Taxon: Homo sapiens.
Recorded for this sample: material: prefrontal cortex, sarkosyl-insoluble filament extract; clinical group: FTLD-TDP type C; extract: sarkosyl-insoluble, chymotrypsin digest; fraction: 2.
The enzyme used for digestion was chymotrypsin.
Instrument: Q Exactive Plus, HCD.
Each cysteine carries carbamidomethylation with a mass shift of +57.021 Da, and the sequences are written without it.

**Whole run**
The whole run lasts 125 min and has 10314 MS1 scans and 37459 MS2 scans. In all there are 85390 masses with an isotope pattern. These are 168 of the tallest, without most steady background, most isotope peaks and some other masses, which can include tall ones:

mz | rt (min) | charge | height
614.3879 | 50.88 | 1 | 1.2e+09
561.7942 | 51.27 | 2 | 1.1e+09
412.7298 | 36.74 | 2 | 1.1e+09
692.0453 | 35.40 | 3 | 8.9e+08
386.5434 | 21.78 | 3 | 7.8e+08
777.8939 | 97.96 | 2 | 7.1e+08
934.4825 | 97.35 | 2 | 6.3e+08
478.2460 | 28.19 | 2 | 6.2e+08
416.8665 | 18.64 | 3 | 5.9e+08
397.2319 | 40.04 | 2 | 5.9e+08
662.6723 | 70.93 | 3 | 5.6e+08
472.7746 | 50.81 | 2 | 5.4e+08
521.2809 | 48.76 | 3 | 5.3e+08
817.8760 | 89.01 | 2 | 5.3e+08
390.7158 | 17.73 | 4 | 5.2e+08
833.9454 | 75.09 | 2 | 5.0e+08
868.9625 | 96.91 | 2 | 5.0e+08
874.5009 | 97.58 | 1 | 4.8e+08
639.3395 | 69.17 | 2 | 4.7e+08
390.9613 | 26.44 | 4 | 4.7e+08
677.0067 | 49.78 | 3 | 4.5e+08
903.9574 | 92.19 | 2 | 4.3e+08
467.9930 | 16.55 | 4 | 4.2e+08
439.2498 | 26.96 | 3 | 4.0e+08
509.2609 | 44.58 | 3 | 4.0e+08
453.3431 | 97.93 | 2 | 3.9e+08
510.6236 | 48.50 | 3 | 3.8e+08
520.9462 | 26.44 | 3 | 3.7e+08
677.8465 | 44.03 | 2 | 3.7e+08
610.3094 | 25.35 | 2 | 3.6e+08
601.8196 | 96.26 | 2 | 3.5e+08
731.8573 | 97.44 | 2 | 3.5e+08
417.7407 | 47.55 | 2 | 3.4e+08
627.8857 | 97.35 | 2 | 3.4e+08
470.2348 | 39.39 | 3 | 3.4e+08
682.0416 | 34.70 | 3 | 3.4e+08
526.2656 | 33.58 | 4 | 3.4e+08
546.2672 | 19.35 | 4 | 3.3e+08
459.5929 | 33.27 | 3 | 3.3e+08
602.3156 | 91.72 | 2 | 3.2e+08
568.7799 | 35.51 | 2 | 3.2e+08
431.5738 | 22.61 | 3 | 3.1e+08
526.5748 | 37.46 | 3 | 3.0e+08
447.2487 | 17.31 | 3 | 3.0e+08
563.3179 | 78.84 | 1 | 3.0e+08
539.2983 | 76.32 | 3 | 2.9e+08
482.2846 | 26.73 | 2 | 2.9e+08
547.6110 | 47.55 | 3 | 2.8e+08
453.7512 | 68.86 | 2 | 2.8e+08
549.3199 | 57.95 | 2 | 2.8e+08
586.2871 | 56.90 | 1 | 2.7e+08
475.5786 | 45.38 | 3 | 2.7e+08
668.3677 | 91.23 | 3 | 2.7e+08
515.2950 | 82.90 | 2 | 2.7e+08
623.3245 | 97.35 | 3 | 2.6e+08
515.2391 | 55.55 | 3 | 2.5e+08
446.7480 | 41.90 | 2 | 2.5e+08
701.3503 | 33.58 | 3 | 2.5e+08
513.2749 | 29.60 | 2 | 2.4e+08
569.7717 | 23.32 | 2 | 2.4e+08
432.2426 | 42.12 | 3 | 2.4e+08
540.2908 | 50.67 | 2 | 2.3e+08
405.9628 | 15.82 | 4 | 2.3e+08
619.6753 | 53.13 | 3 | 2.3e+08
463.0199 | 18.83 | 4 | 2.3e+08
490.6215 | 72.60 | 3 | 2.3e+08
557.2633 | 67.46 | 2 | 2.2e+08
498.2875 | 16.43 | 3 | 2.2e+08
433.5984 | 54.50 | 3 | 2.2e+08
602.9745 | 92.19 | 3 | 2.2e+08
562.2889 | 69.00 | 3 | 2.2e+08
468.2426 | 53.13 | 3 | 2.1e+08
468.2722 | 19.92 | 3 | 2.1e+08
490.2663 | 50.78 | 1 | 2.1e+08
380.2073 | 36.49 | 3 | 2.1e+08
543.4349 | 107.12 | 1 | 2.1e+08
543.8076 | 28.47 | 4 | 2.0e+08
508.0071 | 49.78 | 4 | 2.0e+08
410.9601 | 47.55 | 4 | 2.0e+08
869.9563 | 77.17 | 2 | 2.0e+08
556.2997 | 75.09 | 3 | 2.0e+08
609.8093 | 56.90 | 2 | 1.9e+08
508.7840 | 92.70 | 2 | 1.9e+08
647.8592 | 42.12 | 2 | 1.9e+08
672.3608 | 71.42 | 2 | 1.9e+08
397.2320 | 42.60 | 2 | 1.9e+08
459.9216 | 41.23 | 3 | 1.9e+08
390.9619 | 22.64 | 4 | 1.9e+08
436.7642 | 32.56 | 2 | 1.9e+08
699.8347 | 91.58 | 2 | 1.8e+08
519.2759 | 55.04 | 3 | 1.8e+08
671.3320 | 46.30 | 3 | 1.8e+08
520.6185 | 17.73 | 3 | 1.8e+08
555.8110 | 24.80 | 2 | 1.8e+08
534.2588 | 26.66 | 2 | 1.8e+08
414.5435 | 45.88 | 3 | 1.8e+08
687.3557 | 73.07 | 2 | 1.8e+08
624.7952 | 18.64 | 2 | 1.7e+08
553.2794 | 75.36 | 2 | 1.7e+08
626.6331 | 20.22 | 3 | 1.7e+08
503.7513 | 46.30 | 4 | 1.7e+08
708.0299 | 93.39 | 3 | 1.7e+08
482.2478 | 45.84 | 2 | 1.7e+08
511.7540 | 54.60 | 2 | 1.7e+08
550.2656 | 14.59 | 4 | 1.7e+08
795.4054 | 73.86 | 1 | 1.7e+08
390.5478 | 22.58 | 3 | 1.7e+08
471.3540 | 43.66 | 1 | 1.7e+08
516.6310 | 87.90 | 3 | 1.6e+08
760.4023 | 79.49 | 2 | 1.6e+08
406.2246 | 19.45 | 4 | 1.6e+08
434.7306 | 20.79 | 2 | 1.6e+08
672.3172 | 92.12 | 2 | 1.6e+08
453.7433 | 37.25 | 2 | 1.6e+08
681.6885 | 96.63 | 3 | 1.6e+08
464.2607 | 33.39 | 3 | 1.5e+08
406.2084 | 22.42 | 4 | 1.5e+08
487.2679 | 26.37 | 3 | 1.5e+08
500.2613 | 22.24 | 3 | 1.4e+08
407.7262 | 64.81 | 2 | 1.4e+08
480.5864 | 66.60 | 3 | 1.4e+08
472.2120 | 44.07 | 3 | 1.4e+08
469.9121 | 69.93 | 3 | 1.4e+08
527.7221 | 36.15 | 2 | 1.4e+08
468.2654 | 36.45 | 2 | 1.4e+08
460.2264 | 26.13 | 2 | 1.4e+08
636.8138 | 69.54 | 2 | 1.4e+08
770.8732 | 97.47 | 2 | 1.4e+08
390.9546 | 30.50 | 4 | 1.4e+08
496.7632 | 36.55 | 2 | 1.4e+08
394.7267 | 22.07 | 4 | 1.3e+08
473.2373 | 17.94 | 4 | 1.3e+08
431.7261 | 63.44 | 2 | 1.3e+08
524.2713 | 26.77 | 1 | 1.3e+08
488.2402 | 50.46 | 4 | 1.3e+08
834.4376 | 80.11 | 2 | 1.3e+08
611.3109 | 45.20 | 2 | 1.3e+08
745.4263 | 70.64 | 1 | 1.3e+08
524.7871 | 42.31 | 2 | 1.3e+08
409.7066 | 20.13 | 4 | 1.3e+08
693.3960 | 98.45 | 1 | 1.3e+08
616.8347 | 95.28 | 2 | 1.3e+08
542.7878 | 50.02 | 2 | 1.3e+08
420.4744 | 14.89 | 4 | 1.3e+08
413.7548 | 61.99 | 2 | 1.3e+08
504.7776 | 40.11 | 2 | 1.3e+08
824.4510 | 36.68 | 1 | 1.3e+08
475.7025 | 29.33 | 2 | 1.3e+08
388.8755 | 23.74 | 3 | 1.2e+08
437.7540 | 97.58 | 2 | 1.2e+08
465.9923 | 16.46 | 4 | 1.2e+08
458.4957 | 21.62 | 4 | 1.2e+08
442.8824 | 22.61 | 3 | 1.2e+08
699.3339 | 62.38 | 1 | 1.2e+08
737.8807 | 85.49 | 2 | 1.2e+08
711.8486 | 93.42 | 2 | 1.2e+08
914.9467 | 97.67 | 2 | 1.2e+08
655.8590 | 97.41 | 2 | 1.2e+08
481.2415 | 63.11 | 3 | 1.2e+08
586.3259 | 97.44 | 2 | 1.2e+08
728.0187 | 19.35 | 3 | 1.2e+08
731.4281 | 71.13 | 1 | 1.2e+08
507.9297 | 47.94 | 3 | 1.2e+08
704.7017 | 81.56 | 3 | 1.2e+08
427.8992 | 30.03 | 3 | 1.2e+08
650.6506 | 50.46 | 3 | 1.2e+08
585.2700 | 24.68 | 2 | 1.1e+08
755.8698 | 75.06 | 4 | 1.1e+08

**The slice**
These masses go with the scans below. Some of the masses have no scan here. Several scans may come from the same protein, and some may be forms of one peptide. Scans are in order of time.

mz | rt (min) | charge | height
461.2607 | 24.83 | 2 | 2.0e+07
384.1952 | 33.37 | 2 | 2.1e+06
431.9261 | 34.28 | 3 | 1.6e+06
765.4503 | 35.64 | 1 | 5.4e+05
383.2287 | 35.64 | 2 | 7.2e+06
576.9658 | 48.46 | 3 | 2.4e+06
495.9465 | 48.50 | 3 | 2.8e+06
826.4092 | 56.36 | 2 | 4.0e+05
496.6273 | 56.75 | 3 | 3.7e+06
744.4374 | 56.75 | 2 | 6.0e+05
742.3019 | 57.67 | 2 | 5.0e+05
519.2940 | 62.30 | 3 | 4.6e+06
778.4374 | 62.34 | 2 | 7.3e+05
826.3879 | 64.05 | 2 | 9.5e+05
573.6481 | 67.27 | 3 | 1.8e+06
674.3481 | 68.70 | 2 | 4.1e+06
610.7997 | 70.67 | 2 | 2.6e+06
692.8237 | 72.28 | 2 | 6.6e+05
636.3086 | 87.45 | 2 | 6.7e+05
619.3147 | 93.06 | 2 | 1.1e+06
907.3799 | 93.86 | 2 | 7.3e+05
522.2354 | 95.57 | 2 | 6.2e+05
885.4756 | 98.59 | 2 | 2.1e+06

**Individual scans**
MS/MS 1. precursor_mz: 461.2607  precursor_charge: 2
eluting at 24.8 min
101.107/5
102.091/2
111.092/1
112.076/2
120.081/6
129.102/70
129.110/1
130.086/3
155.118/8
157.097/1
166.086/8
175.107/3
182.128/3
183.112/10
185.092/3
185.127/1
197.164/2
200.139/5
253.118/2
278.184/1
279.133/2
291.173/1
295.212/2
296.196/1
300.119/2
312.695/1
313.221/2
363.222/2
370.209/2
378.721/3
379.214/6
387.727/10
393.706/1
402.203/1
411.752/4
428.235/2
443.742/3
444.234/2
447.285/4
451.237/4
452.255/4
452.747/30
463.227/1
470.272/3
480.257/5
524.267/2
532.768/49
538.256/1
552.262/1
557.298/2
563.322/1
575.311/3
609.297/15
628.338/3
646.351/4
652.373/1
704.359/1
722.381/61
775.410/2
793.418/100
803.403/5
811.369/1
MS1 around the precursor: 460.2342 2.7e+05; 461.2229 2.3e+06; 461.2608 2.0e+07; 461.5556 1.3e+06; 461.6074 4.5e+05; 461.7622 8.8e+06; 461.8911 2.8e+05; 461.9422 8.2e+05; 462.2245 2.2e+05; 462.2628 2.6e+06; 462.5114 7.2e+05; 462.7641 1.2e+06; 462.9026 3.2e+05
Likeliest peptide: KALERASF
Confidence: 0.99
Other candidates: none
Protein: Thiol S-methyltransferase TMT1A (TMT1A, Q9H8H3)
Matched peaks: a1 = 101.107, immonium F = 120.081, y1 = 166.086, b2-H2O = 182.128, b2-NH3 = 183.112, internal AL = 185.127, b2 = 200.139, y2 = 253.118, b5-NH3^2 = 291.173, b3-H2O = 295.212, b3-NH3 = 296.196, b3 = 313.221, b7-NH3^2 = 370.209, b7^2 = 378.721, precursor-H2O^2 = 452.255, precursor-NH3^2 = 452.747, y4-NH3 = 463.227, internal ALER = 470.272, y4 = 480.257, y5 = 609.297, b6-NH3 = 652.373, y6 = 722.381, y7-H2O = 775.410, y7 = 793.418

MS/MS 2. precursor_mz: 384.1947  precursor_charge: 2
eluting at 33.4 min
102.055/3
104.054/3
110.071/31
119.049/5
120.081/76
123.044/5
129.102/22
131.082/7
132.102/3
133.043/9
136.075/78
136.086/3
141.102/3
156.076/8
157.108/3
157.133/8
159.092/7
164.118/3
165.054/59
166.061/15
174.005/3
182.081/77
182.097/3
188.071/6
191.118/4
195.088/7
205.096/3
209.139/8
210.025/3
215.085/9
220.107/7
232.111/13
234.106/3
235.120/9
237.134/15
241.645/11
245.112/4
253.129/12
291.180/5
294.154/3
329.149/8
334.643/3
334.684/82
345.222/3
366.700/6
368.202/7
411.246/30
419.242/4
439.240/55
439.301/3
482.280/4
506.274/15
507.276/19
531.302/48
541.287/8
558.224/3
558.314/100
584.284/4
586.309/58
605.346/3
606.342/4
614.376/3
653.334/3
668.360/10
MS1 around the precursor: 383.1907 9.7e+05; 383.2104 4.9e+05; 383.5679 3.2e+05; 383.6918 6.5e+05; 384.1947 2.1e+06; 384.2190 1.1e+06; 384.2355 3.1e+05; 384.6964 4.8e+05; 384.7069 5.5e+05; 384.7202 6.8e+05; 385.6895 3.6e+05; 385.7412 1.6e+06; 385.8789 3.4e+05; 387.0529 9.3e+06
Likeliest peptide: RPGGAFY
Confidence: 0.90
Other candidates: none
Protein: Thiol S-methyltransferase TMT1A (TMT1A, Q9H8H3)
Matched peaks: immonium F = 120.081, immonium Y = 136.075, y1 = 182.081, b2-NH3 = 237.134, b3-NH3 = 294.154, y2 = 329.149, b4 = 368.202, a5 = 411.246, b5 = 439.240, a6 = 558.314, b6 = 586.309

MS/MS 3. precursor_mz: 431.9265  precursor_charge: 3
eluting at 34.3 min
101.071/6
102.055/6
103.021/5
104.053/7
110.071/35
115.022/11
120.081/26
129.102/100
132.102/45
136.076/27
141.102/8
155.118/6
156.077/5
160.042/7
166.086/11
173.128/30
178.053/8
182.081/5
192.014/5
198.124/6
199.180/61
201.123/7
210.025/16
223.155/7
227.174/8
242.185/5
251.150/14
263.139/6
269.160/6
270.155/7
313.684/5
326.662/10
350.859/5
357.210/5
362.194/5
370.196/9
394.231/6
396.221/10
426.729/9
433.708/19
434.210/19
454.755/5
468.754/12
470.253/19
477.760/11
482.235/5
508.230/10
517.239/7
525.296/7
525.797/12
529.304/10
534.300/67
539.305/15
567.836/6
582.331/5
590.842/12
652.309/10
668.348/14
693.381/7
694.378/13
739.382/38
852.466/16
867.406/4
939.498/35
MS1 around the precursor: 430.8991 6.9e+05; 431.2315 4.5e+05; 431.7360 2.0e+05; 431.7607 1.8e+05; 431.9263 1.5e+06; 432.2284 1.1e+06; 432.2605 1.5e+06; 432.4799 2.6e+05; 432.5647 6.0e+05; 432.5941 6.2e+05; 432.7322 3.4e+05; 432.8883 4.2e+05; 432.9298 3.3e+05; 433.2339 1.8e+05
Likeliest peptide: LIKSIAENRHL
Confidence: 0.99
Other candidates: none
Protein: Thiol S-methyltransferase TMT1A (TMT1A, Q9H8H3)
Matched peaks: immonium E = 102.055, immonium H = 110.071, y1 = 132.102, internal SI-CO = 173.128, a2 = 199.180, internal SI = 201.123, b2 = 227.174, internal IK = 242.185, y2-H2O = 251.150, y2 = 269.160, y4^2 = 270.155, y6^2 = 370.196, y10^3 = 394.231, y8^2 = 470.253, y9-H2O^2 = 525.296, y9^2 = 534.300, y4 = 539.305, y10-NH3^2 = 582.331, y10^2 = 590.842, y5 = 668.348, y6 = 739.382, y7 = 852.466, y8 = 939.498

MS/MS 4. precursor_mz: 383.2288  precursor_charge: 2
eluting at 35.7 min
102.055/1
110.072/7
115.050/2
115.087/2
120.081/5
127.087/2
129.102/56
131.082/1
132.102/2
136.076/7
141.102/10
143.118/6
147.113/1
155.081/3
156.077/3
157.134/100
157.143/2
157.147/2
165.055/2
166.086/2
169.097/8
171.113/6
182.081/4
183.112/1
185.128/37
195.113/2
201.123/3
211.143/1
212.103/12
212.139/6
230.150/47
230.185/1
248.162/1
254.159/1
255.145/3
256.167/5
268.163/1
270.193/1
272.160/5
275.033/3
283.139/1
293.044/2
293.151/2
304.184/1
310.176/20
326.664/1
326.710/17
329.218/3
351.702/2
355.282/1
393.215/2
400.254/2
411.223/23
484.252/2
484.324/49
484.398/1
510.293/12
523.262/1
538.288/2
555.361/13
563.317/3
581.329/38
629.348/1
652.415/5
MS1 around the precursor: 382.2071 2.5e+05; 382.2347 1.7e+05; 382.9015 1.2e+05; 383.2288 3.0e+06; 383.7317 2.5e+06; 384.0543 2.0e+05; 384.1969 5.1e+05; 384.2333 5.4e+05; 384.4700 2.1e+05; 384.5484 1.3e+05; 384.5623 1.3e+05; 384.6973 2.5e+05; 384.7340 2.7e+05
Likeliest peptide: ALAVTKY
Confidence: 0.98
Other candidates: none
Protein: RNA-binding protein RO60 (RO60, P10155)
Matched peaks: immonium Y = 136.076, internal AV-CO = 143.118, a2 = 157.134, internal AV = 171.113, y1 = 182.081, internal VT-H2O = 183.112, b2 = 185.128, internal VT = 201.123, internal TK-H2O = 212.139, internal TK = 230.150, b3 = 256.167, internal AVT = 272.160, y2-NH3 = 293.151, y2 = 310.176, internal VTK = 329.218, y3-H2O = 393.215, internal AVTK = 400.254, y3 = 411.223, y4 = 510.293, y5-H2O = 563.317, y5 = 581.329
Apparently also in the isolation window: GGPAPRVL (2+, m/z 383.73): b2 = 115.050, y1 = 132.102, b3 = 212.103, b4 = 283.139, y4 = 484.324, y5 = 555.361, y6 = 652.415

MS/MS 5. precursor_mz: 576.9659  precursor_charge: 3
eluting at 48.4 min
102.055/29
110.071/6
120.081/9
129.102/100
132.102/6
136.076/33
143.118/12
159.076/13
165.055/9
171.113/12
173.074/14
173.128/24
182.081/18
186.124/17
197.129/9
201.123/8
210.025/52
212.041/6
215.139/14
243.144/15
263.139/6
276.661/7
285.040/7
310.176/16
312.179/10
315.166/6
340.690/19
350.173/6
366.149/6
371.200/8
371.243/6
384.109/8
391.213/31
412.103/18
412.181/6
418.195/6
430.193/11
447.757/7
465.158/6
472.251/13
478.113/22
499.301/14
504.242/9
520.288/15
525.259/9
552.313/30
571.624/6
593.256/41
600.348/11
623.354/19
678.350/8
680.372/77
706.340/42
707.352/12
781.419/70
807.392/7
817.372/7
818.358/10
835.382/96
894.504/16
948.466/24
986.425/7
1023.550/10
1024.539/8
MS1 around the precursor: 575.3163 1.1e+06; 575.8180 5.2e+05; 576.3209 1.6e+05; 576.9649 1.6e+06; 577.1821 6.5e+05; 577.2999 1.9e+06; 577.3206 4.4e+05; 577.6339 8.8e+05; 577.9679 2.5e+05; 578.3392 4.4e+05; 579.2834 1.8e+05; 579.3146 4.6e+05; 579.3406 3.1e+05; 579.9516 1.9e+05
Likeliest peptide: KADDYIEITGAGGKKY
Confidence: 0.99
Other candidates: none
Protein: Deoxynucleoside triphosphate triphosphohydrolase SAMHD1 (SAMHD1, Q9Y3Z3)
Matched peaks: immonium E = 102.055, immonium Y = 136.076, internal TG = 159.076, y1 = 182.081, internal GK = 186.124, internal IT-H2O = 197.129, internal IT = 215.139, internal GGK = 243.144, y5^2 = 276.661, y2 = 310.176, y6^2 = 312.179, b3 = 315.166, y7^2 = 340.690, y8^2 = 391.213, b4-H2O = 412.181, b7^2 = 418.195, b4 = 430.193, y9^2 = 447.757, internal ADDY = 465.158, b9^2 = 525.259, y5 = 552.313, b5 = 593.256, y6 = 623.354, a6 = 678.350, y7 = 680.372, b6 = 706.340, y8 = 781.419, a7 = 807.392, b7-H2O = 817.372, b7-NH3 = 818.358, b7 = 835.382, y9 = 894.504, b8 = 948.466, y10 = 1023.550

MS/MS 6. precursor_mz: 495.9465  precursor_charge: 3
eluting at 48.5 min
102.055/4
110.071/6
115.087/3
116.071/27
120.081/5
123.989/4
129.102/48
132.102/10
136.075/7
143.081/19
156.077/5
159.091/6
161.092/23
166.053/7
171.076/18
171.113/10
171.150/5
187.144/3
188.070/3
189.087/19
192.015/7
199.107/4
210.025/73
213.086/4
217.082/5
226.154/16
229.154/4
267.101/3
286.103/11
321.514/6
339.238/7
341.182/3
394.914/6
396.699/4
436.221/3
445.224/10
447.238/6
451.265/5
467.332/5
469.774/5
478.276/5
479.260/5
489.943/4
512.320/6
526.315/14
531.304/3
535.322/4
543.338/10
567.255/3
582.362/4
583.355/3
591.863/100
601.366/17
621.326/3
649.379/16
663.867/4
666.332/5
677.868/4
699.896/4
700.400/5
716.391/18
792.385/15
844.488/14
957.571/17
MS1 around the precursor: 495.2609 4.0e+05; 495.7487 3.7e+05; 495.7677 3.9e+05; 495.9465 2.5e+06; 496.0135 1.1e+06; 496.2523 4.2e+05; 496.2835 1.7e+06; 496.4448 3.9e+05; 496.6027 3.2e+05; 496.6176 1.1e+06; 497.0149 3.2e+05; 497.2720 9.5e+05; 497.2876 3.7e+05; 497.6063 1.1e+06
Likeliest peptide: STDPKLKDAREIL
Confidence: 0.99
Other candidates: none
Protein: Deoxynucleoside triphosphate triphosphohydrolase SAMHD1 (SAMHD1, Q9Y3Z3)
Matched peaks: immonium E = 102.055, y1 = 132.102, a2 = 161.092, b2-H2O = 171.076, b2 = 189.087, internal DP = 213.086, internal TD = 217.082, internal PK = 226.154, b3-H2O = 286.103, internal PKL = 339.238, internal DPK = 341.182, y10^3 = 394.914, internal PKLK = 467.332, precursor-H2O^3 = 489.943, y4-H2O = 512.320, y9^2 = 543.338, internal PKLKD = 582.362, y5-H2O = 583.355, y10^2 = 591.863, y5 = 601.366, b11^2 = 621.326, y11^2 = 649.379, b12^2 = 677.868, y12^2 = 699.896, y12^2 13C = 700.400, y6 = 716.391, y7 = 844.488, y8 = 957.571

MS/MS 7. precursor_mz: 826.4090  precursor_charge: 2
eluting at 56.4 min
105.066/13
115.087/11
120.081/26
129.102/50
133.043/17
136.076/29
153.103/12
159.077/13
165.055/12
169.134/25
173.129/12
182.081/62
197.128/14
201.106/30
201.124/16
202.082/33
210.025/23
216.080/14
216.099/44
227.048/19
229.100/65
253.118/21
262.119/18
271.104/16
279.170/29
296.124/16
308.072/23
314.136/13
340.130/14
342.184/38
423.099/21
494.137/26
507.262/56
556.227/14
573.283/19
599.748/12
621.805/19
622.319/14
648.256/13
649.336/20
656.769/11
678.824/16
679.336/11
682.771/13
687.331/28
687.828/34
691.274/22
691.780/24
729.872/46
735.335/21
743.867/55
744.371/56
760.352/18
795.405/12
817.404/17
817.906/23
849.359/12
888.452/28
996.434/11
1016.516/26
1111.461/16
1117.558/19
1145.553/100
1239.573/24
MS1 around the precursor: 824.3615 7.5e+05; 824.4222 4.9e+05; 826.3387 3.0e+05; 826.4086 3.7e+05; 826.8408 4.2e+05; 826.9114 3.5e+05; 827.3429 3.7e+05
Likeliest peptide: SQEGRTTKQEPMLF
Confidence: 0.99
Other candidates: none
Protein: RNA-binding protein RO60 (RO60, P10155)
Matched peaks: immonium F = 120.081, b2 = 216.099, y2 = 279.170, internal PML = 342.184, y4 = 507.262, b10^2 = 573.283, b11^2 = 621.805, b12^2 = 687.331, b12^2 13C = 687.828, b13^2 = 743.867, b13^2 13C = 744.371, b7 = 760.352, precursor-H2O^2 = 817.404, precursor-H2O^2 13C = 817.906, b8 = 888.452, b9 = 1016.516, a10 = 1117.558, b10 = 1145.553

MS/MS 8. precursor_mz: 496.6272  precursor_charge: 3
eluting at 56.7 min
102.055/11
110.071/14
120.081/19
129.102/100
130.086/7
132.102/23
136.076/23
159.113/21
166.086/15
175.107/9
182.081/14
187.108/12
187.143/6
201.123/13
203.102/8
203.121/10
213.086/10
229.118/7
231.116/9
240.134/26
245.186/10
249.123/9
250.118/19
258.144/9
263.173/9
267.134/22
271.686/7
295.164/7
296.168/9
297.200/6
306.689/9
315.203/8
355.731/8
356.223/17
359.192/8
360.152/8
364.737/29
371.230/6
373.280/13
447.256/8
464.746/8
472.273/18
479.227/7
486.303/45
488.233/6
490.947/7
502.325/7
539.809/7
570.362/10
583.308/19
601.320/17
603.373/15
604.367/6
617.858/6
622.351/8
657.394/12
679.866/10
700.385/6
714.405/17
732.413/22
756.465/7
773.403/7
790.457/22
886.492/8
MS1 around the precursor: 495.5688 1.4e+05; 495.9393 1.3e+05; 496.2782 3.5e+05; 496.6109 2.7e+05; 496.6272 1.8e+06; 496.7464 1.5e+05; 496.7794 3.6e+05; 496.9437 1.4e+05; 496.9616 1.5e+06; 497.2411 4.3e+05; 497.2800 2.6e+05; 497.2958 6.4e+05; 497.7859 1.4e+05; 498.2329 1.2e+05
Likeliest peptide: KEKALSVETEKLL
Confidence: 0.99
Other candidates: none
Protein: RNA-binding protein RO60 (RO60, P10155)
Matched peaks: immonium E = 102.055, y1 = 132.102, y3^2 = 187.143, b2-H2O = 240.134, y2 = 245.186, b2 = 258.144, internal TEK = 359.192, internal EKL = 371.230, y3 = 373.280, internal TEKL = 472.273, internal ETEK = 488.233, precursor-NH3^3 = 490.947, y4 = 502.325, b5 = 570.362, y5 = 603.373, b11^2 = 622.351, b6 = 657.394, y6-H2O = 714.405, y6 = 732.413, b7 = 756.465

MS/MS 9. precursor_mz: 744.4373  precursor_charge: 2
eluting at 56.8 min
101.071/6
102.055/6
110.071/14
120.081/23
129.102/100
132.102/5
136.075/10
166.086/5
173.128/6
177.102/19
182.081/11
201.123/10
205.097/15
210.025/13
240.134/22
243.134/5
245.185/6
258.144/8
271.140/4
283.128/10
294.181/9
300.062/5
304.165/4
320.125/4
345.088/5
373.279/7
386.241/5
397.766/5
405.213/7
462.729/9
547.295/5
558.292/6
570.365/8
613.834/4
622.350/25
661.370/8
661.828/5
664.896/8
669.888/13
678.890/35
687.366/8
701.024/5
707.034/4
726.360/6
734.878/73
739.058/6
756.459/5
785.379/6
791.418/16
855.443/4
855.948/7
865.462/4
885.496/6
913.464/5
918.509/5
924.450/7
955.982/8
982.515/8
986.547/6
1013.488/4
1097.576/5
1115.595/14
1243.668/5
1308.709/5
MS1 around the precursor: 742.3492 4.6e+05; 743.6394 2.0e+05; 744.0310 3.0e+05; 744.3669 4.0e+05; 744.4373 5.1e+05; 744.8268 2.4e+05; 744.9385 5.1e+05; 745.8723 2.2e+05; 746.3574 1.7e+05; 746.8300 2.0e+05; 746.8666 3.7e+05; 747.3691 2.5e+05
The same neutral mass as scan 8, in a different charge state and at about the same time. Recurring here: scan 8's b2, b5, b7, b11^2, y1, y2 and y3.
Likeliest peptide: KEKALSVETEKLL
Confidence: 0.99
Other candidates: none
Protein: RNA-binding protein RO60 (RO60, P10155)
Matched peaks: immonium E = 102.055, y1 = 132.102, b2-H2O = 240.134, y2 = 245.185, b2 = 258.144, y3 = 373.279, b3 = 386.241, b10^2 = 558.292, b5 = 570.365, b11-NH3^2 = 613.834, b11^2 = 622.350, b12-H2O^2 = 669.888, b12^2 = 678.890, b7 = 756.459, b8 = 885.496, y8 = 918.509, b9 = 986.547, b10-H2O = 1097.576, b10 = 1115.595, b11 = 1243.668

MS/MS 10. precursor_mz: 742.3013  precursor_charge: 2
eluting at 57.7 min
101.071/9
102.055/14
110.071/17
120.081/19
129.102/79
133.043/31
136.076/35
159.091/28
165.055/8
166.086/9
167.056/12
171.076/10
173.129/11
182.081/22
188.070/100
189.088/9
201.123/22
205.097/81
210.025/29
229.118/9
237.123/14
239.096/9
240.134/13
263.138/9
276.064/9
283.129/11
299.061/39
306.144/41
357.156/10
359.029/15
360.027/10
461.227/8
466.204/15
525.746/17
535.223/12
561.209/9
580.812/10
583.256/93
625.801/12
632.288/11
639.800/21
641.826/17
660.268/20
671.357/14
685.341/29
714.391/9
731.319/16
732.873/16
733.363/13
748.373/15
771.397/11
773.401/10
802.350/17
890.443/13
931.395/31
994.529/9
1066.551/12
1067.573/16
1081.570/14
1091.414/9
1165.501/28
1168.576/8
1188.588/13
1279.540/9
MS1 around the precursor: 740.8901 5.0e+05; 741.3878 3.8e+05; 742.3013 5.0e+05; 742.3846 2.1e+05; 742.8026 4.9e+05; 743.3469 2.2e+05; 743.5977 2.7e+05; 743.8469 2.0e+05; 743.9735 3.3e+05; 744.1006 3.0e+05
Likeliest peptide: FM(ox)EHVAAECSTW
Confidence: 0.99
Other candidates: none
Protein: Thiol S-methyltransferase TMT1A (TMT1A, Q9H8H3)
Matched peaks: immonium E = 102.055, immonium H = 110.071, immonium F = 120.081, immonium C(cam) = 133.043, immonium W = 159.091, y1 = 205.097, y2 = 306.144, b6-H2O^2 = 357.156, b8^2 = 466.204, b4 = 561.209, a5 = 632.288, b5 = 660.268, b6 = 731.319, b7 = 802.350, b8 = 931.395, b9 = 1091.414

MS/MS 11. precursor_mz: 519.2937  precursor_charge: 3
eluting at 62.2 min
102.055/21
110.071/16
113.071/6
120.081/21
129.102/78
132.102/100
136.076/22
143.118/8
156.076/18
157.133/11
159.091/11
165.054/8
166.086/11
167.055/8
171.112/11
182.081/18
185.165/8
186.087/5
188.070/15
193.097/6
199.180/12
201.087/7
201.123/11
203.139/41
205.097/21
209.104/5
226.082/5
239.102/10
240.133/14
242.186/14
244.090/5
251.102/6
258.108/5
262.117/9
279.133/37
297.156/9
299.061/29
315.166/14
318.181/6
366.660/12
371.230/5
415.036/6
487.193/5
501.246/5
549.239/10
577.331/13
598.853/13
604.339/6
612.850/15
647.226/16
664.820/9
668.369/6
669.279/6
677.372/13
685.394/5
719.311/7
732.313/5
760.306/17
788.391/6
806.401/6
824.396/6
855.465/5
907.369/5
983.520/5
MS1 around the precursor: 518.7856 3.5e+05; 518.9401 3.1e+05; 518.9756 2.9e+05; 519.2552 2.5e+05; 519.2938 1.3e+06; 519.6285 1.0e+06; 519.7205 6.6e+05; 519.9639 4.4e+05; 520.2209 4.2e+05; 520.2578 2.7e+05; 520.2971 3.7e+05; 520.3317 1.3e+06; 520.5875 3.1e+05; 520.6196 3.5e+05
Likeliest peptide: IKEQKLGLENAEAL
Confidence: 0.90
Other candidates: none
Protein: RNA-binding protein RO60 (RO60, P10155)
Matched peaks: immonium E = 102.055, y1 = 132.102, y2 = 203.139, b2 = 242.186, b3 = 371.230, b10^2 = 577.331, b11-NH3^2 = 604.339, b11^2 = 612.850, b12-H2O^2 = 668.369, b12^2 = 677.372

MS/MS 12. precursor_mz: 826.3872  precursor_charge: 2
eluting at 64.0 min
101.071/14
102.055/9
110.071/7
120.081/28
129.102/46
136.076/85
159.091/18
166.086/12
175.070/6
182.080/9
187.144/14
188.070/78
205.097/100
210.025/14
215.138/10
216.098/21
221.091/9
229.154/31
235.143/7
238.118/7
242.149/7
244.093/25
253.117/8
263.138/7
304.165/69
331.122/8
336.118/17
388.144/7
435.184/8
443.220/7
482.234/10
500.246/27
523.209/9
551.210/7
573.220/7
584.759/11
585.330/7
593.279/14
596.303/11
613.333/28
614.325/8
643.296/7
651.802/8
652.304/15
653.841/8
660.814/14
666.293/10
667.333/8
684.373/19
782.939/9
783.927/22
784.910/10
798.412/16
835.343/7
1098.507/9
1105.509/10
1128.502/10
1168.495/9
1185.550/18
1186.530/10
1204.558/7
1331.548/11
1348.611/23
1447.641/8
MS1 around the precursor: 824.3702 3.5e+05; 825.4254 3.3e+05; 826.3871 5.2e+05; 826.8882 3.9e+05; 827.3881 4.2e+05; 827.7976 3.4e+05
Likeliest peptide: NEKQIANSQDGYVW
Confidence: 0.99
Other candidates: none
Protein: RNA-binding protein RO60 (RO60, P10155)
Matched peaks: immonium Q = 101.071, immonium E = 102.055, immonium Y = 136.076, immonium W = 159.091, y1 = 205.097, a2 = 216.098, internal GY = 221.091, internal YV-CO = 235.143, internal QI = 242.149, b2 = 244.093, internal YV = 263.138, y2 = 304.165, internal SQD = 331.122, internal DGY = 336.118, internal SQDG = 388.144, internal DGYV = 435.184, b8^2 = 443.220, b4-H2O = 482.234, b4 = 500.246, b11-NH3^2 = 584.759, b11^2 = 593.279, b5-NH3 = 596.303, b5 = 613.333, b12-NH3^2 = 666.293, b6-NH3 = 667.333, b6 = 684.373, b7 = 798.412, b11 = 1185.550, b12 = 1348.611

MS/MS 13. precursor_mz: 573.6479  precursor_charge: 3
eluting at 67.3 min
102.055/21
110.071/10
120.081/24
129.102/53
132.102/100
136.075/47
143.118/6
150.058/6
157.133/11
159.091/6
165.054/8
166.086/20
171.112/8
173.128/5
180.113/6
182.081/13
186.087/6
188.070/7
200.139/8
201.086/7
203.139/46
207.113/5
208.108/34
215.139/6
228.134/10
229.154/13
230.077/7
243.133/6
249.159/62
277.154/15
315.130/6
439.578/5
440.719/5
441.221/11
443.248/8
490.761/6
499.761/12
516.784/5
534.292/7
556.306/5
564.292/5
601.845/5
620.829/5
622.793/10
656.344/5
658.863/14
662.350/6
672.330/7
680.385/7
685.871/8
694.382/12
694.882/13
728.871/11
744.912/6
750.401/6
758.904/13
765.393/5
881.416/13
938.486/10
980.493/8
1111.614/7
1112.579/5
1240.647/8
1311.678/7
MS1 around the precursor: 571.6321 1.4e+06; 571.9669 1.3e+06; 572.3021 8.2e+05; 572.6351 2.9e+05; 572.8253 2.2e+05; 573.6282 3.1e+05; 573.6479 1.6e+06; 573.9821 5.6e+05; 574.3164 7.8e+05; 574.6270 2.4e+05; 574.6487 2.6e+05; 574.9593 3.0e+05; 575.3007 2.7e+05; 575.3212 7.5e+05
Relative to scan 11, this peptide measures about 163.06 Da heavier. The peaks in common include that scan's y1 and y2. Moved by the same mass, divided by the ion's charge: scan 11's b3 to 534.292 (b4 here), b10^2 to 658.863 (b11^2 here), b11^2 to 694.382 (b12^2 here), b12^2 to 758.904 (b13^2 here).
Likeliest peptide: YIKEQKLGLENAEAL
Confidence: 0.99
Other candidates: none
Protein: RNA-binding protein RO60 (RO60, P10155)
Matched peaks: immonium E = 102.055, y1 = 132.102, immonium Y = 136.075, internal LG-CO = 143.118, internal LG = 171.112, internal NA = 186.087, internal AE = 201.086, y2 = 203.139, internal LE-CO = 215.139, internal LE = 243.133, a2 = 249.159, b2 = 277.154, internal ENA = 315.130, b4 = 534.292, b10^2 = 601.845, b11^2 = 658.863, b5 = 662.350, b12-NH3^2 = 685.871, b12^2 = 694.382, b12^2 13C = 694.882, b13^2 = 758.904

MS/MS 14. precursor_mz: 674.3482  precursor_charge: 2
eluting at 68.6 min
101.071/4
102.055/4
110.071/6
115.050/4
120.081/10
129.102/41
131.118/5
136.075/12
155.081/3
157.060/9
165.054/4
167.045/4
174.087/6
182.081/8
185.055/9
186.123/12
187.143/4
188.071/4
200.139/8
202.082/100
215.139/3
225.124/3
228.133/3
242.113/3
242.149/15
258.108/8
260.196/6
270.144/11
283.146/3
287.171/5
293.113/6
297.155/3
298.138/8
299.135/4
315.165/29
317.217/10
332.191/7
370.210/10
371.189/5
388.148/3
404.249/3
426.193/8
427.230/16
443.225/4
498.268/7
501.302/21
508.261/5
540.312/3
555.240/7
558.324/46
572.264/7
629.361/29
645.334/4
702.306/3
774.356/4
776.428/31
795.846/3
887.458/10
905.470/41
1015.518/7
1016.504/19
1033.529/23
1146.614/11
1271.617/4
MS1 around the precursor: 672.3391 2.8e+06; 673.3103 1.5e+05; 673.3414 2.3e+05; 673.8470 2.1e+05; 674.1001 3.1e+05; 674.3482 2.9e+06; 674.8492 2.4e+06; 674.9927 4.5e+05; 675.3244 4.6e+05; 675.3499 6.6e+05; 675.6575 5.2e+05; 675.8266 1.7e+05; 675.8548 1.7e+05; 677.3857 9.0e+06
Likeliest peptide: SNLQEFAGPSGKL
Confidence: 0.99
Other candidates: none
Protein: Thiol S-methyltransferase TMT1A (TMT1A, Q9H8H3)
Matched peaks: immonium Q = 101.071, immonium E = 102.055, immonium F = 120.081, internal GP = 155.081, a2 = 174.087, b2-NH3 = 185.055, internal GK = 186.123, internal NL-CO = 200.139, b2 = 202.082, internal NL = 228.133, internal GPS = 242.113, internal LQ = 242.149, internal QE = 258.108, y2 = 260.196, a3 = 287.171, b3-H2O = 297.155, b3-NH3 = 298.138, internal GPSG = 299.135, b3 = 315.165, y3 = 317.217, internal PSGK = 370.210, internal LQE = 371.189, y4 = 404.249, b4-NH3 = 426.193, b4 = 443.225, y5 = 501.302, y10-H2O^2 = 508.261, y6-H2O = 540.312, b5-NH3 = 555.240, y6 = 558.324, b5 = 572.264, y7 = 629.361, b6-NH3 = 702.306, y8 = 776.428, y9-H2O = 887.458, y9 = 905.470, y10-H2O = 1015.518, y10-NH3 = 1016.504, y10 = 1033.529, y11 = 1146.614

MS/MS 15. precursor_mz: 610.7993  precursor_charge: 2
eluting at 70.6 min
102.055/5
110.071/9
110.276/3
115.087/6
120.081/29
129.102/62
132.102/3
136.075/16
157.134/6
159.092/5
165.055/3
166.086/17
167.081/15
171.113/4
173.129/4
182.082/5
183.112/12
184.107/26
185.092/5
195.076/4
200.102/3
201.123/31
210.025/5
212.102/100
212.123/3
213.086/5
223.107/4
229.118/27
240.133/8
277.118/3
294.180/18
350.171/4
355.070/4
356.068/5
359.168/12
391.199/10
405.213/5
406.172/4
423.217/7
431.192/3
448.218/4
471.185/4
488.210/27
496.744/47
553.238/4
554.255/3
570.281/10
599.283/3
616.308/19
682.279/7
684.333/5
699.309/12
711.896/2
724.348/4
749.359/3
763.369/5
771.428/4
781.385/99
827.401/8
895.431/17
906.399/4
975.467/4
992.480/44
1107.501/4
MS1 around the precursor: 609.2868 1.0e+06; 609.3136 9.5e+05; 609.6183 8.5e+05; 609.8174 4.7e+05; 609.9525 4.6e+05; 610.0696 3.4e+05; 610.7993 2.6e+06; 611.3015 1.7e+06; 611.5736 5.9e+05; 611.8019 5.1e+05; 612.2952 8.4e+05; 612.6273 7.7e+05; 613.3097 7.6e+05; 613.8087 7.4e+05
Likeliest peptide: IDPNPNFEKF
Confidence: 0.99
Other candidates: none
Protein: Thiol S-methyltransferase TMT1A (TMT1A, Q9H8H3)
Matched peaks: immonium E = 102.055, immonium F = 120.081, y1 = 166.086, internal PN-CO = 184.107, internal DP-CO = 185.092, a2 = 201.123, internal PN = 212.102, internal DP = 213.086, b2 = 229.118, internal FE = 277.118, y2 = 294.180, internal PNF = 359.168, y6^2 = 391.199, y3-H2O = 405.213, y7^2 = 448.218, internal PNFE = 488.210, y8^2 = 496.744, y9^2 = 554.255, internal PNFEK = 616.308, y5 = 684.333, internal PNPNFE = 699.309, y6-H2O = 763.369, y6 = 781.385, y7 = 895.431, y8 = 992.480, y9 = 1107.501

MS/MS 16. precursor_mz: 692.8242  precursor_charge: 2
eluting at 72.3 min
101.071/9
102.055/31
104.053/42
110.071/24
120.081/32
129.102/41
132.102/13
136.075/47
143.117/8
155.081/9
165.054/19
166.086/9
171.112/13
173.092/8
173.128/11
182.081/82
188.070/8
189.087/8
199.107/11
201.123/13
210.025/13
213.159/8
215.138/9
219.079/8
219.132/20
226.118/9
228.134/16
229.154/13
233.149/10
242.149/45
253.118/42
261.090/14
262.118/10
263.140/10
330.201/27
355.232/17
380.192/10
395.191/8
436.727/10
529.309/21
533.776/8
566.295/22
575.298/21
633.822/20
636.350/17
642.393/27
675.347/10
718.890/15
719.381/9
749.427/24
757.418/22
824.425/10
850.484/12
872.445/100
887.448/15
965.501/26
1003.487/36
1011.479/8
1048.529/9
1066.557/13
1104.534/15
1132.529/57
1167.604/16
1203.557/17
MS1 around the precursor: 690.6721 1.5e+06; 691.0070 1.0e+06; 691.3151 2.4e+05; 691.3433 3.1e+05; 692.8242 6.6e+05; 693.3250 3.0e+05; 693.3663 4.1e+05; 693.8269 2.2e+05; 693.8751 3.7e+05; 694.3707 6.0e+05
Likeliest peptide: RISTAIDDMEAY
Confidence: 0.99
Other candidates: none
Protein: Deoxynucleoside triphosphate triphosphohydrolase SAMHD1 (SAMHD1, Q9Y3Z3)
Matched peaks: immonium E = 102.055, immonium M = 104.053, immonium Y = 136.075, y1 = 182.081, y2 = 253.118, b8^2 = 436.727, b5 = 529.309, b6 = 642.393, b7 = 757.418, b8 = 872.445, b9 = 1003.487, a10 = 1104.534, b10 = 1132.529, b11 = 1203.557

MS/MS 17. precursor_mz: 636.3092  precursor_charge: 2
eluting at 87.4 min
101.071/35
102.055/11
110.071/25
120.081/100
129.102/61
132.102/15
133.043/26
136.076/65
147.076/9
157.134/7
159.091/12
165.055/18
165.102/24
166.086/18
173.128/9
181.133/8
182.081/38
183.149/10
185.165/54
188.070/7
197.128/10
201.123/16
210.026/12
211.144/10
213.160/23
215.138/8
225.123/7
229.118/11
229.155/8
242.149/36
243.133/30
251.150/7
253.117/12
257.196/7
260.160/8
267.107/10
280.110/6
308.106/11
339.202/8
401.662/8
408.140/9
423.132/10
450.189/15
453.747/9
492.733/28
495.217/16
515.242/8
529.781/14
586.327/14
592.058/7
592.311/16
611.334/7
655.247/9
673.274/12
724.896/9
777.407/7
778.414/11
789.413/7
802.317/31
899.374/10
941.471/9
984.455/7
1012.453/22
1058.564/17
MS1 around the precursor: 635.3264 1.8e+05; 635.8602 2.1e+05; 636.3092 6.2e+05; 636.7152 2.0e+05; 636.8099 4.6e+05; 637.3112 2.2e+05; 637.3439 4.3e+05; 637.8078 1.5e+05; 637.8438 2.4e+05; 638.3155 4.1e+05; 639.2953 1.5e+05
Likeliest peptide: FCDIHEPLQL
Confidence: 0.98
Other candidates: none
Protein: Lysocardiolipin acyltransferase 1 (LCLAT1, Q6UWP7)
Matched peaks: immonium Q = 101.071, immonium E = 102.055, immonium H = 110.071, immonium F = 120.081, y1 = 132.102, immonium C(cam) = 133.043, y2-H2O = 242.149, y2-NH3 = 243.133, y2 = 260.160, a2 = 280.110, b2 = 308.106, internal PLQ = 339.202, b6^2 = 401.662, b3 = 423.132, b7^2 = 450.189, internal DIHE = 495.217, b5 = 673.274, b6 = 802.317, b7 = 899.374, a8 = 984.455, b8 = 1012.453

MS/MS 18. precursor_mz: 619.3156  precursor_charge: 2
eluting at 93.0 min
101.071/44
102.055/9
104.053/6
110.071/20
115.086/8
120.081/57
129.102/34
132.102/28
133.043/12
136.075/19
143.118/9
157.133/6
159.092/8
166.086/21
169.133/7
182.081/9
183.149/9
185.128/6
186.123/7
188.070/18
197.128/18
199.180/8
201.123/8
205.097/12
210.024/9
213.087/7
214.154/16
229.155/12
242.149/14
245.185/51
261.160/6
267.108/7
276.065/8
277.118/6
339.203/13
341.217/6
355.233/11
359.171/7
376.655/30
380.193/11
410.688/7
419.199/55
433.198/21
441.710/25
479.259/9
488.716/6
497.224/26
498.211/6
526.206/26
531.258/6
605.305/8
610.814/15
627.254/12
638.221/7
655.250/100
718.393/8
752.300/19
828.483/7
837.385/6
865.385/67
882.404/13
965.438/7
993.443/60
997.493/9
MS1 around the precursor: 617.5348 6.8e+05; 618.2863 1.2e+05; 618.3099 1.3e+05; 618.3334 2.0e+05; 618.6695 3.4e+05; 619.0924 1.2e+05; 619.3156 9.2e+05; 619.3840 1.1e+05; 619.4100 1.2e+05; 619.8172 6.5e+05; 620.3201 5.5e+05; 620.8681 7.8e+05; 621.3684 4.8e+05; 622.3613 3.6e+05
Likeliest peptide: CDIHEPLQLL
Confidence: 0.99
Other candidates: none
Protein: Lysocardiolipin acyltransferase 1 (LCLAT1, Q6UWP7)
Matched peaks: immonium Q = 101.071, immonium E = 102.055, immonium H = 110.071, y1 = 132.102, a1 = 133.043, internal LQ-CO = 214.154, internal LQ = 242.149, y2 = 245.185, internal HE = 267.108, b2 = 276.065, internal PLQ = 339.203, y3-H2O = 355.233, b6^2 = 376.655, internal IHE = 380.193, b7^2 = 433.198, b8-NH3^2 = 488.716, b8^2 = 497.224, a4 = 498.211, b4 = 526.206, a5 = 627.254, b5 = 655.250, b6 = 752.300, a7 = 837.385, b7 = 865.385, b8 = 993.443

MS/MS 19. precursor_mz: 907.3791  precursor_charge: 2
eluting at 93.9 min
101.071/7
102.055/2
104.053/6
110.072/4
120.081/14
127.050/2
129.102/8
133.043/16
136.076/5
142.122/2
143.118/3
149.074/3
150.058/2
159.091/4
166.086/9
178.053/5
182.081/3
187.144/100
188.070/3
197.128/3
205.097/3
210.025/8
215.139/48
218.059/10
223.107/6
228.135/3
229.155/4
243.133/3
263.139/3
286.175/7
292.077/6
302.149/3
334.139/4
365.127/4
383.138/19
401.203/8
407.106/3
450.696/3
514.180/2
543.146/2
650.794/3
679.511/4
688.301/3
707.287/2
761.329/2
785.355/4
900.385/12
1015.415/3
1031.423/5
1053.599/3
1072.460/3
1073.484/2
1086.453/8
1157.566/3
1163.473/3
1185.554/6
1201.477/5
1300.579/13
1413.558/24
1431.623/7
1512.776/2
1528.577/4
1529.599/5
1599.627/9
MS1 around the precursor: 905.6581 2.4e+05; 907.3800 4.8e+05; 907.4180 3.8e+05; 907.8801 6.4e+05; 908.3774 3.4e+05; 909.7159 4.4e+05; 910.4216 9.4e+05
Likeliest peptide: TIADPDDRGMLDMCGF
Confidence: 0.99
Other candidates: none
Protein: RNA-binding protein RO60 (RO60, P10155)
Matched peaks: immonium M = 104.053, immonium F = 120.081, immonium C(cam) = 133.043, y1 = 166.086, a2 = 187.144, b2-H2O = 197.128, y2-H2O = 205.097, b2 = 215.139, internal CG = 218.059, y2 = 223.107, b3 = 286.175, internal MC = 292.077, y3-H2O = 365.127, y3 = 383.138, b4 = 401.203, internal DMC = 407.106, y4 = 514.180, b12^2 = 650.794, y12^2 = 707.287, y9 = 1086.453, a11 = 1157.566, b11 = 1185.554, y10 = 1201.477, b12 = 1300.579, y12 = 1413.558, b13 = 1431.623, y13 = 1528.577, y14 = 1599.627

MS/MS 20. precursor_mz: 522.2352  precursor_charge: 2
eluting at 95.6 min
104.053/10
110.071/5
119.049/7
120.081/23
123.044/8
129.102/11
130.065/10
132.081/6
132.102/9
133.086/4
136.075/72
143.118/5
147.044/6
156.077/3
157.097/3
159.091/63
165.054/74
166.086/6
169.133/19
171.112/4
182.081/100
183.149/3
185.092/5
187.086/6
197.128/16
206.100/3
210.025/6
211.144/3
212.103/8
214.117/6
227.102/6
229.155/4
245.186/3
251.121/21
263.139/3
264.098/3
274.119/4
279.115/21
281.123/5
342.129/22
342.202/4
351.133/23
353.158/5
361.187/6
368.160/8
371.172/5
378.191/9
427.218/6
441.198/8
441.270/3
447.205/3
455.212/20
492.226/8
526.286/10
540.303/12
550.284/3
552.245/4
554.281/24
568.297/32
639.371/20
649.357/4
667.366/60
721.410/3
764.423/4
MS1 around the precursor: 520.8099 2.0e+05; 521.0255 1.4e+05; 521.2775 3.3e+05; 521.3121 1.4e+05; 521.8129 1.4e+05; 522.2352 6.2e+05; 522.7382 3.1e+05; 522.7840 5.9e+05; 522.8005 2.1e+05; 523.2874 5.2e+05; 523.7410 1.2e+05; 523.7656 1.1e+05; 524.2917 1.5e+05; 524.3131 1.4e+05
Likeliest peptide: MFVNPSWY
Confidence: 0.90
Other candidates: none
Protein: Lysocardiolipin acyltransferase 1 (LCLAT1, Q6UWP7)
Matched peaks: immonium M = 104.053, immonium F = 120.081, immonium Y = 136.075, immonium W = 159.091, y1 = 182.081, a2 = 251.121, b2 = 279.115, internal PSW-H2O = 353.158, internal FVN = 361.187, y2 = 368.160, internal PSW = 371.172, b4 = 492.226, y4 = 552.245

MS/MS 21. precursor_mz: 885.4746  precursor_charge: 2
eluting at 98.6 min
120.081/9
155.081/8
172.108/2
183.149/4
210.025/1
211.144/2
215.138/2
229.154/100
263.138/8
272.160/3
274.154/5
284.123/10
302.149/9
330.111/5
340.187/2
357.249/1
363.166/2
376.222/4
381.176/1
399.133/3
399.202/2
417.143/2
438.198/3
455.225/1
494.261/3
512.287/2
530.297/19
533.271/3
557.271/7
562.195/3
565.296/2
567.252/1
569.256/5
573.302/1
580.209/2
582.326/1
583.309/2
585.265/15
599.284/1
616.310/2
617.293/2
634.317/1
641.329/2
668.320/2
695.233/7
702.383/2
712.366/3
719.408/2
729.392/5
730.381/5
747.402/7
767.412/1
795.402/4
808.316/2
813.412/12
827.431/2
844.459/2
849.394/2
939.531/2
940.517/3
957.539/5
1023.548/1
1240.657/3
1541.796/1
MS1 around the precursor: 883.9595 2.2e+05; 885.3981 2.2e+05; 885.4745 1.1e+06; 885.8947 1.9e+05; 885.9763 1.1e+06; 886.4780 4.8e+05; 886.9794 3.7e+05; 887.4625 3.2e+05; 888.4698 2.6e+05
Likeliest peptide: TLGITNFPIPGEPGFPL
Confidence: 0.99
Other candidates: none
Protein: Actin-related protein 2/3 complex subunit 3 (ARPC3, O15145)
Matched peaks: immonium F = 120.081, internal PG = 155.081, y2-H2O = 211.144, b2 = 215.138, y2 = 229.154, b3 = 272.160, internal PGE = 284.123, internal PGF = 302.149, internal TNF = 363.166, y3 = 376.222, internal PGEP = 381.176, internal PGFP = 399.202, internal PGEPG = 438.198, internal PIPGE = 494.261, y5 = 530.297, b6-H2O = 582.326, b6-NH3 = 583.309, internal PGEPGF = 585.265, y6-H2O = 641.329, a7 = 719.408, b7-H2O = 729.392, b7-NH3 = 730.381, b7 = 747.402, y8-H2O = 795.402, y8 = 813.412, b8-NH3 = 827.431, b8 = 844.459, b9-H2O = 939.531, b9-NH3 = 940.517, b9 = 957.539, y10 = 1023.548, b12 = 1240.657, b15 = 1541.796

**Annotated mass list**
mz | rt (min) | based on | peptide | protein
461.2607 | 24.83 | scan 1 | KALERASF | TMT1A
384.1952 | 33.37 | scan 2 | RPGGAFY | TMT1A
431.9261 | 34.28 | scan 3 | LIKSIAENRHL | TMT1A
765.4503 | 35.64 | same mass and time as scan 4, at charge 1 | ALAVTKY | RO60
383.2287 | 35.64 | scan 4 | ALAVTKY | RO60
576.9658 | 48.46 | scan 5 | KADDYIEITGAGGKKY | SAMHD1
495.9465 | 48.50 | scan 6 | STDPKLKDAREIL | SAMHD1
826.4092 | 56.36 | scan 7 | SQEGRTTKQEPMLF | RO60
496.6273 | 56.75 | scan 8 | KEKALSVETEKLL | RO60
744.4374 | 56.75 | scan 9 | KEKALSVETEKLL | RO60
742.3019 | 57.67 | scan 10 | FM(ox)EHVAAECSTW | TMT1A
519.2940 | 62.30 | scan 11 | IKEQKLGLENAEAL | RO60
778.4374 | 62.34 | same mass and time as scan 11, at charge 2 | IKEQKLGLENAEAL | RO60
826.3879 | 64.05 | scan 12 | NEKQIANSQDGYVW | RO60
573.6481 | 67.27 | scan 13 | YIKEQKLGLENAEAL | RO60
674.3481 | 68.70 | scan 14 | SNLQEFAGPSGKL | TMT1A
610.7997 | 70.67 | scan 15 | IDPNPNFEKF | TMT1A
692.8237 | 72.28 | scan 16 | RISTAIDDMEAY | SAMHD1
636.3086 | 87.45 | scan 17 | FCDIHEPLQL | LCLAT1
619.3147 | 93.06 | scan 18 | CDIHEPLQLL | LCLAT1
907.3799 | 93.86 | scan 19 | TIADPDDRGMLDMCGF | RO60
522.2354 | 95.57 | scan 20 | MFVNPSWY | LCLAT1
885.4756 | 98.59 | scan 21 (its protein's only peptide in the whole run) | TLGITNFPIPGEPGFPL | ARPC3 (rests on one peptide)

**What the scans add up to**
- Scans 1, 2, 3, 10, 14 and 15: 6 peptides of Thiol S-methyltransferase TMT1A (TMT1A, Q9H8H3). These scans cover residues 60-72, 97-117, 165-183 and 210-217 of its 244 residues.
- Scans 4, 7, 8, 9, 11, 12, 13 and 19: 7 peptides of RNA-binding protein RO60 (RO60, P10155). These scans cover residues 12-25, 47-61, 81-94, 165-171, 214-226 and 507-522 of its 538 residues.
- Scans 5, 6 and 16: 3 peptides of Deoxynucleoside triphosphate triphosphohydrolase SAMHD1 (SAMHD1, Q9Y3Z3). These scans cover residues 392-419 and 433-445 of its 626 residues.
- Scans 17, 18 and 20: 3 peptides of Lysocardiolipin acyltransferase 1 (LCLAT1, Q6UWP7). These scans cover residues 70-77 and 189-199 of its 414 residues.